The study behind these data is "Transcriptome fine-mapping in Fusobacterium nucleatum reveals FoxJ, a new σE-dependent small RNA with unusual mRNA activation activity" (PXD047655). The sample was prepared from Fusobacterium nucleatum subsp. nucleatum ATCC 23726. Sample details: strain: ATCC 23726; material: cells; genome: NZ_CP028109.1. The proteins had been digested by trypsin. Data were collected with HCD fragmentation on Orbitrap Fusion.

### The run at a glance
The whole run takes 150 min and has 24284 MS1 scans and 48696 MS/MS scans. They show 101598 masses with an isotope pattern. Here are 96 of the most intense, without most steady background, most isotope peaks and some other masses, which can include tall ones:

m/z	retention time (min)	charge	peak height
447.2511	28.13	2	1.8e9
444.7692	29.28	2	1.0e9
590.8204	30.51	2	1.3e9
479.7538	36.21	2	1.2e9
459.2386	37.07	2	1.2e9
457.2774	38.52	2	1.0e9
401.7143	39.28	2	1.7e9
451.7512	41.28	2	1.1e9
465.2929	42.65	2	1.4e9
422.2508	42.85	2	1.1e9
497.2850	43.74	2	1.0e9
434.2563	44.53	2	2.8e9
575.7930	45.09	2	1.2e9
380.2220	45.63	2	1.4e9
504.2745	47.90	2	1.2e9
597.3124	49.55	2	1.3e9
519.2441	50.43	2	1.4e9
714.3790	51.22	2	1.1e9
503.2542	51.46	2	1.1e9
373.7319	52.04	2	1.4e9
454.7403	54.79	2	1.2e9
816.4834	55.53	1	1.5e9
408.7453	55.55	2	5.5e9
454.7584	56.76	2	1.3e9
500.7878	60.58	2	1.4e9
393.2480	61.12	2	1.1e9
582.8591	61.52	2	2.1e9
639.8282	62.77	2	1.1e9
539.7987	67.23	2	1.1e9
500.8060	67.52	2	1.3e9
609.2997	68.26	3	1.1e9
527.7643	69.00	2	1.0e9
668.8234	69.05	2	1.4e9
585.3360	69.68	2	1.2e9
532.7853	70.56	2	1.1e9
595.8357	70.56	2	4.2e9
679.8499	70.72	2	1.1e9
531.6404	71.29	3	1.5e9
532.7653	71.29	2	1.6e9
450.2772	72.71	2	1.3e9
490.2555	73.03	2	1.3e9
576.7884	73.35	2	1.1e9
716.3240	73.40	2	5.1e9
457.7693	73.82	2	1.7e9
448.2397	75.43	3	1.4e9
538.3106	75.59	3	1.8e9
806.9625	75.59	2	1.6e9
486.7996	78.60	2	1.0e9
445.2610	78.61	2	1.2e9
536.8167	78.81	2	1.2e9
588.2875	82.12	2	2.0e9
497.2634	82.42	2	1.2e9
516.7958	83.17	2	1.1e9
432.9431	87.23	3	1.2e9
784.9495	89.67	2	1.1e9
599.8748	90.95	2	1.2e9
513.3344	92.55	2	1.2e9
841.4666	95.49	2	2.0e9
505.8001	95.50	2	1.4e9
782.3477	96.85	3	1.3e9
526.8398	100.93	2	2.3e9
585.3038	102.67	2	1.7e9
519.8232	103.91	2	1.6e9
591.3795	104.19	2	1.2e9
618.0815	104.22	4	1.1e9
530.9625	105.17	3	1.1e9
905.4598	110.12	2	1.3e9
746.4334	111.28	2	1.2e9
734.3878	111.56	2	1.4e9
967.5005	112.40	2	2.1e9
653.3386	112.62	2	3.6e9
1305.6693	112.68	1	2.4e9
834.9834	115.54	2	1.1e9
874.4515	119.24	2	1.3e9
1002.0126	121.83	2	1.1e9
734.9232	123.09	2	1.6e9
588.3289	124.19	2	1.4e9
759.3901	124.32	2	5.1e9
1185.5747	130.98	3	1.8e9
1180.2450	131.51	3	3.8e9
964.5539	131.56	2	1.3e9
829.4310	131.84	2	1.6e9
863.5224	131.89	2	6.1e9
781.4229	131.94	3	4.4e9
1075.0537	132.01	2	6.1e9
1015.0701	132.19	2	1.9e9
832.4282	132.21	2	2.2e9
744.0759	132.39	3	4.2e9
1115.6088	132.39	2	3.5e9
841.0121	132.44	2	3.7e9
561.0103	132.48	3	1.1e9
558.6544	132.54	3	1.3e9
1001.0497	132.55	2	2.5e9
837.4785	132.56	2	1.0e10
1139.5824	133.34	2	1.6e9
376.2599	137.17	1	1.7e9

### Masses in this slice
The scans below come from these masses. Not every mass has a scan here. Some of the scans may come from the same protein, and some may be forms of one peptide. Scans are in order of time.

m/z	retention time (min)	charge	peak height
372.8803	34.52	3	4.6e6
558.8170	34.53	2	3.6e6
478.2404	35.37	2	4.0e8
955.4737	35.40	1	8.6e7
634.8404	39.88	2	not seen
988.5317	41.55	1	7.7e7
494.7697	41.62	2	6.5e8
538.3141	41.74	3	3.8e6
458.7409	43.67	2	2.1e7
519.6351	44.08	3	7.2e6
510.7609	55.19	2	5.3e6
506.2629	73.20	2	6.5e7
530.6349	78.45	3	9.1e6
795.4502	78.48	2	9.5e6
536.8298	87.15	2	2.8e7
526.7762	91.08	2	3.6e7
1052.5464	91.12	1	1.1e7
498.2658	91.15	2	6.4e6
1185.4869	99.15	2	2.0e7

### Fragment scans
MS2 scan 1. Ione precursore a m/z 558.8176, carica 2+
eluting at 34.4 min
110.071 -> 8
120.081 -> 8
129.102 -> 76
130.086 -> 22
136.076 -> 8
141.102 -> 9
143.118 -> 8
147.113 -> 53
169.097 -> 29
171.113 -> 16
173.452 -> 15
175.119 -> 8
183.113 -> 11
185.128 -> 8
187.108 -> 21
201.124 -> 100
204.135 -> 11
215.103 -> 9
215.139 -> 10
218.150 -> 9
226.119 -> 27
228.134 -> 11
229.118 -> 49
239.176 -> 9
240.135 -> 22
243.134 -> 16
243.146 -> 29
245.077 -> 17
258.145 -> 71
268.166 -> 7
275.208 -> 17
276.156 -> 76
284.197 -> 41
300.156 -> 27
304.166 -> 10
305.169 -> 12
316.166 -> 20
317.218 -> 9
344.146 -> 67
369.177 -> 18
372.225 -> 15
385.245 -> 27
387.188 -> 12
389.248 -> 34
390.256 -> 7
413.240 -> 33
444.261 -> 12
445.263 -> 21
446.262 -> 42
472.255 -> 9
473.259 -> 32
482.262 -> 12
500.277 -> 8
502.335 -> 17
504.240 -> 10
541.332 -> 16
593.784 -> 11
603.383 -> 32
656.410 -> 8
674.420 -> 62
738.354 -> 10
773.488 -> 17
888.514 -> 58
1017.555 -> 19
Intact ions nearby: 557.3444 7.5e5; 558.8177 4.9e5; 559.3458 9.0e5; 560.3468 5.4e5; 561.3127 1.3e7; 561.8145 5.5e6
Putative peptide: VEDVATINKK [99%]
Fragment ions: 129.10 [y1-H2O], 130.09 [y1-NH3], 147.11 [y1], 201.12 [a2], 229.12 [b2], 275.21 [y2], 344.15 [b3], 372.23 [y3-NH3], 385.25 [internal-VATI], 387.19 [internal-DVAT], 389.25 [y3], 500.28 [y9-H2O^2+], 502.34 [y4], 603.38 [y5], 656.41 [y6-H2O], 674.42 [y6], 773.49 [y7], 888.51 [y8], 1017.56 [y9]

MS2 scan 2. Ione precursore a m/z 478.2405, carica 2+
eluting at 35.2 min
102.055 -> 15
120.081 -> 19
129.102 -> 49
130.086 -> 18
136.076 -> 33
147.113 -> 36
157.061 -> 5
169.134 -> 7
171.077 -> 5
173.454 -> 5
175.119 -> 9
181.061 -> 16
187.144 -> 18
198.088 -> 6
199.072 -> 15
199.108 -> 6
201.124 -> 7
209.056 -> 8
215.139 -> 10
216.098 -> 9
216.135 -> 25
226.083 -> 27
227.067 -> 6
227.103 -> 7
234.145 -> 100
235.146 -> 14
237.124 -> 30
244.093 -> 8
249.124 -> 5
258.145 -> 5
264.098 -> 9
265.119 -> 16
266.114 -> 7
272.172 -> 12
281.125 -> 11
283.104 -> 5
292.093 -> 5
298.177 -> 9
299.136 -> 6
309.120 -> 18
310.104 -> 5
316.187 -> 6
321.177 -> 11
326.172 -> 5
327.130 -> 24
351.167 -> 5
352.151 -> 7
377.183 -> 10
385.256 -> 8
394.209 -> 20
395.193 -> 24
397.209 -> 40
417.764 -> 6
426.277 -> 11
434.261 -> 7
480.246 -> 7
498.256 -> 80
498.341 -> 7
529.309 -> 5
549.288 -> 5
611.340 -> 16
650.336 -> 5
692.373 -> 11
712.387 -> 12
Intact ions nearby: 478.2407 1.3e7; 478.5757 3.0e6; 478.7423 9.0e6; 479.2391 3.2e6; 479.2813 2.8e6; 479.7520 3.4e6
Putative peptide: ENTITYSK [99%]
Fragment ions: 102.06 [a1], 129.10 [y1-H2O], 130.09 [y1-NH3], 136.08 [imm Y], 147.11 [y1], 187.14 [internal-TI-CO], 215.14 [internal-TI], 216.10 [a2], 216.14 [y2-H2O], 226.08 [b2-H2O], 227.07 [b2-NH3], 234.15 [y2], 237.12 [internal-TY-CO], 244.09 [b2], 265.12 [internal-TY], 298.18 [internal-TIT-H2O], 316.19 [internal-TIT], 327.13 [b3-H2O], 352.15 [internal-TYS], 397.21 [y3], 480.25 [y4-H2O], 498.26 [y4], 611.34 [y5], 712.39 [y6]

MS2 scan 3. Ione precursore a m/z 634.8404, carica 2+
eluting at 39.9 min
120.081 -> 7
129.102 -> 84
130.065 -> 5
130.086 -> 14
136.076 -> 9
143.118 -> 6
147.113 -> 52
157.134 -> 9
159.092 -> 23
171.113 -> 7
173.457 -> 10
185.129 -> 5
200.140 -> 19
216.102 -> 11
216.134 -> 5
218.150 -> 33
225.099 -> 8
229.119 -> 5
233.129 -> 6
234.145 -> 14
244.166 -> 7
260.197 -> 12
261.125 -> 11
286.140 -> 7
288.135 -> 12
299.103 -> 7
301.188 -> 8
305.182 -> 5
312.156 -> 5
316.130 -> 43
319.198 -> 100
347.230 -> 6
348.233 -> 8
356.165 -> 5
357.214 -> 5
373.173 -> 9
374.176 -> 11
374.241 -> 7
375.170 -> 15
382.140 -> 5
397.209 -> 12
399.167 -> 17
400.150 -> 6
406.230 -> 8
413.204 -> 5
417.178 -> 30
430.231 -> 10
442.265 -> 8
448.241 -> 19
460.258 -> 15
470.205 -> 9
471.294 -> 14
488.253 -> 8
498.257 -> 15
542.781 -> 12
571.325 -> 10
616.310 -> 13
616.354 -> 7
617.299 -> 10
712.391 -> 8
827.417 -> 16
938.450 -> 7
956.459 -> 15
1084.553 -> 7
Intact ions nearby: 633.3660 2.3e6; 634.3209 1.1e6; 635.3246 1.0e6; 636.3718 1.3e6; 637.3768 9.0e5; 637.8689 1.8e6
Against scan 2, this peptide measures about 313.20 Da heavier. The peaks in common include that scan's y1, y2, y3, y4 and y6.
Putative peptide: LAKEN(deam)TITYSK [99%]
Fragment ions: 129.10 [y1-H2O], 130.09 [y1-NH3], 136.08 [imm Y], 147.11 [y1], 157.13 [a2], 185.13 [b2], 216.13 [y2-H2O], 234.15 [y2], 373.17 [internal-KEN(deam)], 397.21 [y3], 442.27 [b4], 498.26 [y4], 542.78 [y9^2+], 712.39 [y6], 827.42 [y7], 938.45 [y8-H2O], 956.46 [y8], 1084.55 [y9]

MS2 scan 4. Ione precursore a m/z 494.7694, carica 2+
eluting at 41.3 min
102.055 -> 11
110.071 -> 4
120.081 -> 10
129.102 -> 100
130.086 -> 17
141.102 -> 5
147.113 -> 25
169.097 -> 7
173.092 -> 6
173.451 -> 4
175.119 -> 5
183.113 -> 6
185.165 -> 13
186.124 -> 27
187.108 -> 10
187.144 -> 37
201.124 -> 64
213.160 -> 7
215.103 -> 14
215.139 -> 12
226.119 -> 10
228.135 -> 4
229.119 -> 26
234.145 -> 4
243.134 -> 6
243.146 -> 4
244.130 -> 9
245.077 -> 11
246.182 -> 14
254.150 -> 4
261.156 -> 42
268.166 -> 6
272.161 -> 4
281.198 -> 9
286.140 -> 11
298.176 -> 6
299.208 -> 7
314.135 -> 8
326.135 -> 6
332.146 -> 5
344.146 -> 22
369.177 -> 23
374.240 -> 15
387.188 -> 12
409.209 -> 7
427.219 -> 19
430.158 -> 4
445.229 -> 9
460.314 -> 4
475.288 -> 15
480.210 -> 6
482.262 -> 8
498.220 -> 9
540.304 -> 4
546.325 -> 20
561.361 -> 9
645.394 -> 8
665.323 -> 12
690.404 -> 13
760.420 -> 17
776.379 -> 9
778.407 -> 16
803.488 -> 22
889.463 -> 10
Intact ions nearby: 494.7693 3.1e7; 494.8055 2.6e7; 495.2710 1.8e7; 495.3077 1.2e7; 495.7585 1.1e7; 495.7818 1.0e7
Relative to scan 1, this peptide measures about 128.10 Da lighter. Shared peaks include scan 1's b2, b3 and y1. Moved by the same mass: scan 1's y3 to 261.16 (y2 here), y4 to 374.24 (y3 here), y5 to 475.29 (y4 here), y6 to 546.33 (y5 here), y7 to 645.39 (y6 here).
Putative peptide: VEDVATINK [99%]
Fragment ions: 102.06 [imm E], 129.10 [y1-H2O], 130.09 [y1-NH3], 147.11 [y1], 201.12 [a2], 229.12 [b2], 243.15 [y2-H2O], 244.13 [y2-NH3], 254.15 [internal-VAT-H2O], 261.16 [y2], 272.16 [internal-VAT], 286.14 [internal-DVA], 326.14 [b3-H2O], 344.15 [b3], 374.24 [y3], 387.19 [internal-DVAT], 475.29 [y4], 546.33 [y5], 645.39 [y6], 760.42 [y7], 889.46 [y8]
Likely interfering peptide: GKLETTIVK, 2+, precursor 494.81. Ions: 186.12 [b2], 246.18 [y2], 299.21 [b3], 460.31 [y4], 561.36 [y5], 690.40 [y6], 803.49 [y7]

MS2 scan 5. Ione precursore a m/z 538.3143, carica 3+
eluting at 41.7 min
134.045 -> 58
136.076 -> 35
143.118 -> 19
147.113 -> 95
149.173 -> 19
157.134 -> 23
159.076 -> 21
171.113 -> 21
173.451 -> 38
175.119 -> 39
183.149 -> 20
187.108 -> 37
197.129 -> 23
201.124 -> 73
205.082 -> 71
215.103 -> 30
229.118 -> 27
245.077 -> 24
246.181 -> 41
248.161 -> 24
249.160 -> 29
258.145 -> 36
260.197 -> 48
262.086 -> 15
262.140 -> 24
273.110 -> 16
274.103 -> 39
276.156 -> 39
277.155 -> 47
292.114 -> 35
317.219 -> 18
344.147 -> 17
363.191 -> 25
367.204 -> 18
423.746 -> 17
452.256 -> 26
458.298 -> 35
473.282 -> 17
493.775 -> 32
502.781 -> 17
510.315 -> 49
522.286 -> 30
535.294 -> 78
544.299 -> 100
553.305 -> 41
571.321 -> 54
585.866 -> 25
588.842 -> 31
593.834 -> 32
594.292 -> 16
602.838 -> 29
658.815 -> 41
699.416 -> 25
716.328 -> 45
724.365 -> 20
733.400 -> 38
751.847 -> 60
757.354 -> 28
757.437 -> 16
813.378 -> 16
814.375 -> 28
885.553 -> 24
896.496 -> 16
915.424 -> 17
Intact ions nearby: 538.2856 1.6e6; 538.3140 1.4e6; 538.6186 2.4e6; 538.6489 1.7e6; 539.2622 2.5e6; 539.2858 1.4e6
Putative peptide: VEDVATINKK(cam)PITK [35%] / VEDVATINK(cam)KPITK [35%]
Fragment ions (top candidate): 147.11 [y1], 201.12 [a2], 229.12 [b2], 248.16 [y2], 344.15 [b3], 458.30 [y4], 585.87 [y10^2+], 757.44 [y13^2+], 885.55 [y7]

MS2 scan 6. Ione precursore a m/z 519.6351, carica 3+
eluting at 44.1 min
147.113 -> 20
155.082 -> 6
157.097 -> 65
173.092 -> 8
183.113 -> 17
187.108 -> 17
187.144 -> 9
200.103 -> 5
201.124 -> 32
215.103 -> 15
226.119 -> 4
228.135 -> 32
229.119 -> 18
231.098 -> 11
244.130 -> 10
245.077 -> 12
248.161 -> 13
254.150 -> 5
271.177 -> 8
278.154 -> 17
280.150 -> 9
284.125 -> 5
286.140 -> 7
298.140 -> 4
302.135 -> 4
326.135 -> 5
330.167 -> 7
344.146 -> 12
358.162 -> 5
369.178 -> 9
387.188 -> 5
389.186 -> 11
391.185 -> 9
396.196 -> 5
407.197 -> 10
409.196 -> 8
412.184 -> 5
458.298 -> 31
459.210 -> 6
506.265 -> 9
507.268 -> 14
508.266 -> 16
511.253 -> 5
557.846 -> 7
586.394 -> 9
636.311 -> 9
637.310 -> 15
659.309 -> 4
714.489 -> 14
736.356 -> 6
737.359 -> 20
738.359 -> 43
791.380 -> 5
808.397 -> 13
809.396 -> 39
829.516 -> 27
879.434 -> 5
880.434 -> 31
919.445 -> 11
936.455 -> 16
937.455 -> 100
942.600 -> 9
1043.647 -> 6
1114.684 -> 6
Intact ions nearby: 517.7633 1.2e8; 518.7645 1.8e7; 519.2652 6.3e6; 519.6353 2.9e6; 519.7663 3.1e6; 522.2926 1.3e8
Compared with scan 1, the neutral mass is about 440.26 Da heavier. Recurring here: that scan's b2, b3 and y1. Moved by the same mass: scan 1's y3 to 829.52 (y7 here), y4 to 942.60 (y8 here), y5 to 1043.65 (y9 here), y6 to 1114.68 (y10 here).
Putative peptide: VEDVATIN(deam)KKPITK [99%]
Fragment ions: 147.11 [y1], 201.12 [a2], 229.12 [b2], 248.16 [y2], 286.14 [internal-DVA], 326.14 [b3-H2O], 330.17 [internal-TIN(deam)], 344.15 [b3], 387.19 [internal-DVAT], 458.30 [y4], 557.85 [y10^2+], 586.39 [y5], 714.49 [y6], 829.52 [y7], 942.60 [y8], 1043.65 [y9], 1114.68 [y10]

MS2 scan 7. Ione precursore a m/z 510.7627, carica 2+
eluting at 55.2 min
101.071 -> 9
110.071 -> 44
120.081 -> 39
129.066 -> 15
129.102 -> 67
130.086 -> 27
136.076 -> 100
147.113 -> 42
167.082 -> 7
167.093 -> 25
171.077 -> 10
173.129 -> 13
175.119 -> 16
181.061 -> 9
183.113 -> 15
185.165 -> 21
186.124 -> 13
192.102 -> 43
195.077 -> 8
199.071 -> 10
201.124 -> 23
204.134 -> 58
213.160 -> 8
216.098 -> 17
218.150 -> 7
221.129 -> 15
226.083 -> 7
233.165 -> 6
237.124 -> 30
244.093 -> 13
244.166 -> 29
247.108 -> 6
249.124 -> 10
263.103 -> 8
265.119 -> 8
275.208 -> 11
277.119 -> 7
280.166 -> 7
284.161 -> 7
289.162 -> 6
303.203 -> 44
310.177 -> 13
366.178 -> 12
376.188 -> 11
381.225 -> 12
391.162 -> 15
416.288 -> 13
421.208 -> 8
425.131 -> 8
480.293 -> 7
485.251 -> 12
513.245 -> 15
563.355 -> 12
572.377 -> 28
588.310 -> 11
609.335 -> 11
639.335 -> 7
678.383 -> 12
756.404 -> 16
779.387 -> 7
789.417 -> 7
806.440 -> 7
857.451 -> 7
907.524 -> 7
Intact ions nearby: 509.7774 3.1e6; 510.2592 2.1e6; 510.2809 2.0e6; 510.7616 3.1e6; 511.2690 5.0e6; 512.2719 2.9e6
Putative peptide: YTFEVHPK [99%]
Fragment ions: 110.07 [imm H], 120.08 [imm F], 129.10 [y1-H2O], 130.09 [y1-NH3], 136.08 [imm Y], 147.11 [y1], 237.12 [a2], 244.17 [y2], 247.11 [b2-H2O], 265.12 [b2], 366.18 [internal-EVH], 376.19 [internal-FEV], 381.23 [y3], 480.29 [y4], 513.25 [internal-FEVH], 609.34 [y5], 756.40 [y6], 857.45 [y7]
Likely interfering peptide: TNQDFIVGK, 2+, precursor 511.27. Ions: 204.13 [y2], 216.10 [b2], 303.20 [y3], 416.29 [y4], 563.36 [y5], 678.38 [y6], 806.44 [y7]

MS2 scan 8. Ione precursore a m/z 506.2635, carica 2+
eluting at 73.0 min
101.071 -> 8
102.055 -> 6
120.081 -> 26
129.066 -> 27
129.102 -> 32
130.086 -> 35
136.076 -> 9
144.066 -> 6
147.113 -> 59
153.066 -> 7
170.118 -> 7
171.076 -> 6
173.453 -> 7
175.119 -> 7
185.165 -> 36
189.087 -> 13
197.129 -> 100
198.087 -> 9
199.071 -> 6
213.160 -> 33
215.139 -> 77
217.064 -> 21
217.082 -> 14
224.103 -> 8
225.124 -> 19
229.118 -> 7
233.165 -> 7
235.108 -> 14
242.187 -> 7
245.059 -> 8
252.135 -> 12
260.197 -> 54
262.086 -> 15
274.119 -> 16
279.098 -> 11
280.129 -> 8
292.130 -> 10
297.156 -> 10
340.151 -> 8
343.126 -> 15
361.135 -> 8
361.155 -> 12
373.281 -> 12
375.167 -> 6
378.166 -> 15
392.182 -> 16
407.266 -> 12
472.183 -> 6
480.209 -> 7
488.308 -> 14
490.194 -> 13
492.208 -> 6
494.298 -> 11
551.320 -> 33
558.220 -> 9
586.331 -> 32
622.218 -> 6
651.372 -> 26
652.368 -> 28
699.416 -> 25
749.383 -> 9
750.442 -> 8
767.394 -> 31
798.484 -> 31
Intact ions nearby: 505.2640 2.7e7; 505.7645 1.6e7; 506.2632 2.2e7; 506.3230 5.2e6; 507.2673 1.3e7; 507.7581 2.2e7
Putative peptide: M(ox)NVYDIIK [99%]
Fragment ions: 129.10 [y1-H2O], 130.09 [y1-NH3], 136.08 [imm Y], 147.11 [y1], 198.09 [b2-CH4SO], 242.19 [y2-H2O], 245.06 [b2-NH3], 260.20 [y2], 262.09 [b2], 297.16 [b3-CH4SO], 361.16 [b3], 373.28 [y3], 378.17 [internal-VYD], 392.18 [internal-YDI], 488.31 [y4], 492.21 [internal-NVYD], 622.22 [b5-NH3], 651.37 [y5], 750.44 [y6]
Likely interfering peptide: EIDTGSFLK, 2+, precursor 505.26. Ions: 407.27 [y3], 494.30 [y4], 551.32 [y5], 652.37 [y6], 767.39 [y7]

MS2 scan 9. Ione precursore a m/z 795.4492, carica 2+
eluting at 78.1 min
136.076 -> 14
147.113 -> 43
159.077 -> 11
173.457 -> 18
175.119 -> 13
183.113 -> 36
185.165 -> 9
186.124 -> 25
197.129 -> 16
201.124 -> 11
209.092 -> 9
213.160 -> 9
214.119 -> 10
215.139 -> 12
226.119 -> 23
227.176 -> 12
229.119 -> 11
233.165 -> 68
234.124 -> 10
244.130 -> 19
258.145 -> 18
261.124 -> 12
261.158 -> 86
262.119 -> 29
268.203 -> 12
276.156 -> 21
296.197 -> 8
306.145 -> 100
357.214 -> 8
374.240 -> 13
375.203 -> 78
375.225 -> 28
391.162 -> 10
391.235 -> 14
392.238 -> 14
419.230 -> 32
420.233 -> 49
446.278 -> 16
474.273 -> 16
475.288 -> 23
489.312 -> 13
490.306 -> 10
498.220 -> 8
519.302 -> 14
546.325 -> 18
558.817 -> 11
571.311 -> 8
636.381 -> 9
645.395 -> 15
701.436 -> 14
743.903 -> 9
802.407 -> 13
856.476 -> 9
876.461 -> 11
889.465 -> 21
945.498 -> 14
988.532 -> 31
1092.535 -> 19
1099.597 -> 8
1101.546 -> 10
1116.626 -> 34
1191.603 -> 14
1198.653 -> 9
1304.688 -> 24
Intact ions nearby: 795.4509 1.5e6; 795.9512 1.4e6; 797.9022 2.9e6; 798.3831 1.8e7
Against scan 4, the neutral mass is about 601.36 Da heavier. Shared peaks include scan 4's y1, y3, y4, y5, y6 and y8. Shifted by that mass: scan 4's b3 to 945.50 (b8 here).
Putative peptide: IFNVKVEDVATINK [99%]
Fragment ions: 147.11 [y1], 186.12 [internal-NV-CO], 197.13 [internal-TI-H2O], 201.12 [internal-VE-CO], 214.12 [internal-NV], 215.14 [internal-TI], 229.12 [internal-VE], 233.17 [a2], 234.12 [internal-FN-CO], 244.13 [y2-NH3], 261.16 [b2], 262.12 [internal-FN], 357.21 [y3-NH3], 374.24 [y3], 375.20 [b3], 446.28 [a4], 474.27 [b4], 475.29 [y4], 546.33 [y5], 558.82 [y10^2+], 645.40 [y6], 701.44 [b6], 889.47 [y8], 945.50 [b8], 988.53 [y9], 1099.60 [y10-NH3], 1116.63 [y10], 1198.65 [b11-H2O]

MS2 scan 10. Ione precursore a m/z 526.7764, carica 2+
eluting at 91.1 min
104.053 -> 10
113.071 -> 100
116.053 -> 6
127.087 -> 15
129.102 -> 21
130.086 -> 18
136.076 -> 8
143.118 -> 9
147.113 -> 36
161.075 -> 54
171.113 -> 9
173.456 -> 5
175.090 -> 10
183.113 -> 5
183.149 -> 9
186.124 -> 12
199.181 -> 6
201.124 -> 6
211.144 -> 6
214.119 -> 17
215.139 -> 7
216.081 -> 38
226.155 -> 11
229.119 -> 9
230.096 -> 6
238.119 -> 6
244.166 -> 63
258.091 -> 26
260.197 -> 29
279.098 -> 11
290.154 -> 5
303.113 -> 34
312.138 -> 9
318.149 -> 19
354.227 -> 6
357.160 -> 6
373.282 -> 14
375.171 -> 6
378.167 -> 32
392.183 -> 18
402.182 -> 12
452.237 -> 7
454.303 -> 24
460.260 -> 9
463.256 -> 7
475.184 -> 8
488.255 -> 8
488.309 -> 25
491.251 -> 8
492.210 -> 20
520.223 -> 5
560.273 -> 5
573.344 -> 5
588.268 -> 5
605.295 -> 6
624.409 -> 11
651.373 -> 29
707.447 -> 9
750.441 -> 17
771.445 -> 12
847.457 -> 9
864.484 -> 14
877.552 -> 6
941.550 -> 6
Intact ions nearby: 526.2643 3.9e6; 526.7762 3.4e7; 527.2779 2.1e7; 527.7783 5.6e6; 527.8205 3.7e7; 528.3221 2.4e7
Compared with scan 8, the neutral mass is about 41.03 Da heavier. The peaks in common include scan 8's y1, y2, y3, y4, y5 and y6. Moved by the same mass: that scan's b2 to 303.11, b3 to 402.18.
Putative peptide: (cam)-MNVYDIIK [85%] / M(cam)NVYDIIK [5%]
Fragment ions (top candidate): 104.05 [imm M], 129.10 [y1-H2O], 130.09 [y1-NH3], 136.08 [imm Y], 147.11 [y1], 161.08 [a1], 260.20 [y2], 303.11 [b2], 373.28 [y3], 378.17 [internal-VYD], 392.18 [internal-YDI], 402.18 [b3], 488.31 [y4], 491.25 [internal-VYDI], 492.21 [internal-NVYD], 651.37 [y5], 750.44 [y6], 847.46 [y7-NH3], 864.48 [y7]

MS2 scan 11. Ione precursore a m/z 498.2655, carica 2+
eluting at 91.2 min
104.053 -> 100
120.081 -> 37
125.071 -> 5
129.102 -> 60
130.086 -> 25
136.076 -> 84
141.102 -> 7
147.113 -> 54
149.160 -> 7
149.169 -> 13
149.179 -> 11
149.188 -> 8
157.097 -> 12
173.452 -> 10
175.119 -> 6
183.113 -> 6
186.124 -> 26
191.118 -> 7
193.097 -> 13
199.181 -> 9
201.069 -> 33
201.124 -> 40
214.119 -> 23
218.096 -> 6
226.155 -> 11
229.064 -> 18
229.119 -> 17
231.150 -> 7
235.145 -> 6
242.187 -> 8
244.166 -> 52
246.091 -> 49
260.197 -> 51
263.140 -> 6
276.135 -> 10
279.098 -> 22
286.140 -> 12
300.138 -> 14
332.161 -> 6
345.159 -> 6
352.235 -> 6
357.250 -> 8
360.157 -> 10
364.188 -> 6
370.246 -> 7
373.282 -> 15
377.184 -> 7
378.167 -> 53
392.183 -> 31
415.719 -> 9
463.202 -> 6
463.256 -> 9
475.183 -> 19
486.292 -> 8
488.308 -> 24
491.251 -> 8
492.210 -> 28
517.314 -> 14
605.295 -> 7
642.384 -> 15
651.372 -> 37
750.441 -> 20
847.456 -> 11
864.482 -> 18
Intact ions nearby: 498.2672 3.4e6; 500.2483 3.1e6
Relative to scan 10, this peptide measures about 57.02 Da lighter. Shared peaks include that scan's y1, y2, y3, y4, y5, y6 and y7. Moved by the same mass: scan 10's b2 to 246.09, b3 to 345.16.
Putative peptide: MNVYDIIK [99%]
Fragment ions: 104.05 [imm M], 129.10 [y1-H2O], 130.09 [y1-NH3], 136.08 [imm Y], 147.11 [y1], 186.12 [internal-NV-CO], 201.12 [internal-DI-CO], 214.12 [internal-NV], 218.10 [a2], 229.06 [b2-NH3], 229.12 [internal-DI], 235.15 [internal-VY-CO], 242.19 [y2-H2O], 246.09 [b2], 260.20 [y2], 263.14 [internal-VY], 279.10 [internal-YD], 345.16 [b3], 373.28 [y3], 377.18 [internal-NVY], 378.17 [internal-VYD], 392.18 [internal-YDI], 488.31 [y4], 491.25 [internal-VYDI], 492.21 [internal-NVYD], 651.37 [y5], 750.44 [y6], 847.46 [y7-NH3], 864.48 [y7]

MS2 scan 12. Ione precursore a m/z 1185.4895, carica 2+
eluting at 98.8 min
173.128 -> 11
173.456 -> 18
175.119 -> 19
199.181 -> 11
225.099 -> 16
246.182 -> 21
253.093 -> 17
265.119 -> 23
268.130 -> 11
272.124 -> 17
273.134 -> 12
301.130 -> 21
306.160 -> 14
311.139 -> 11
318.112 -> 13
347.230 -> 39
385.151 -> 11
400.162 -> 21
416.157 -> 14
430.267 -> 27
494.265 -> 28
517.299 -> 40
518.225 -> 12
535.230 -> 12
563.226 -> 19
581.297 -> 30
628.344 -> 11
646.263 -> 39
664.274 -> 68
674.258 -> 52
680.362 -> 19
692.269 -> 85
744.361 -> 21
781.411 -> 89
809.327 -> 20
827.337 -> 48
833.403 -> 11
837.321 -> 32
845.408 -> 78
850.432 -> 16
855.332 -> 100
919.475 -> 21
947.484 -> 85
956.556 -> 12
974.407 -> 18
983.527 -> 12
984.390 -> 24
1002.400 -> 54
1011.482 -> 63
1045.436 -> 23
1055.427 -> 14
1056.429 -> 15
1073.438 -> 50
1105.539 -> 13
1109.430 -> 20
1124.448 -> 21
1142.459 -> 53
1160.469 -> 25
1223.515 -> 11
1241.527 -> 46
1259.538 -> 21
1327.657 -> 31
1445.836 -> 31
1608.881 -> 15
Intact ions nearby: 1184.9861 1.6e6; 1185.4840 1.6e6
Putative peptide: no peptide assigned

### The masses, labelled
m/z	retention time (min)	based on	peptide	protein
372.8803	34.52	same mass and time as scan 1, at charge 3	VEDVATINKK	rplW
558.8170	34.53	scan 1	VEDVATINKK	rplW
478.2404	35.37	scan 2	ENTITYSK	rplW
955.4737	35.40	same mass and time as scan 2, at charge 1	ENTITYSK	rplW
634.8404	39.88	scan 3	LAKEN(deam)TITYSK	rplW
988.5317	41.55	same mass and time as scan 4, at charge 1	VEDVATINK	rplW
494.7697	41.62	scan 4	VEDVATINK	rplW
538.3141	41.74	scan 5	VEDVATINKK(cam)PITK (only a guess)	rplW, if the peptide is right
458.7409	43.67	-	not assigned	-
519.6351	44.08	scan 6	VEDVATIN(deam)KKPITK	rplW
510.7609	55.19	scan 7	YTFEVHPK	rplW
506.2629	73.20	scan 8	M(ox)NVYDIIK	rplW
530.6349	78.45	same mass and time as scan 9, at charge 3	IFNVKVEDVATINK	rplW
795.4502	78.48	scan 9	IFNVKVEDVATINK	rplW
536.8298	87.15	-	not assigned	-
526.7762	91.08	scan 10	(cam)-MNVYDIIK (site uncertain)	rplW
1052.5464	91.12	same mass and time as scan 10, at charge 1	(cam)-MNVYDIIK (site uncertain)	rplW
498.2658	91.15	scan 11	MNVYDIIK	rplW
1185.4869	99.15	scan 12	not assigned	-

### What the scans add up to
- Scans 1, 2, 3, 4, 6, 7, 8, 9, 10 and 11: 8 peptides of Large ribosomal subunit protein uL23 (rplW, Q8RIF7). These scans cover residues 1-8, 26-33, 46-64 and 83-93 of its 95 residues. Scan 5 may belong here too.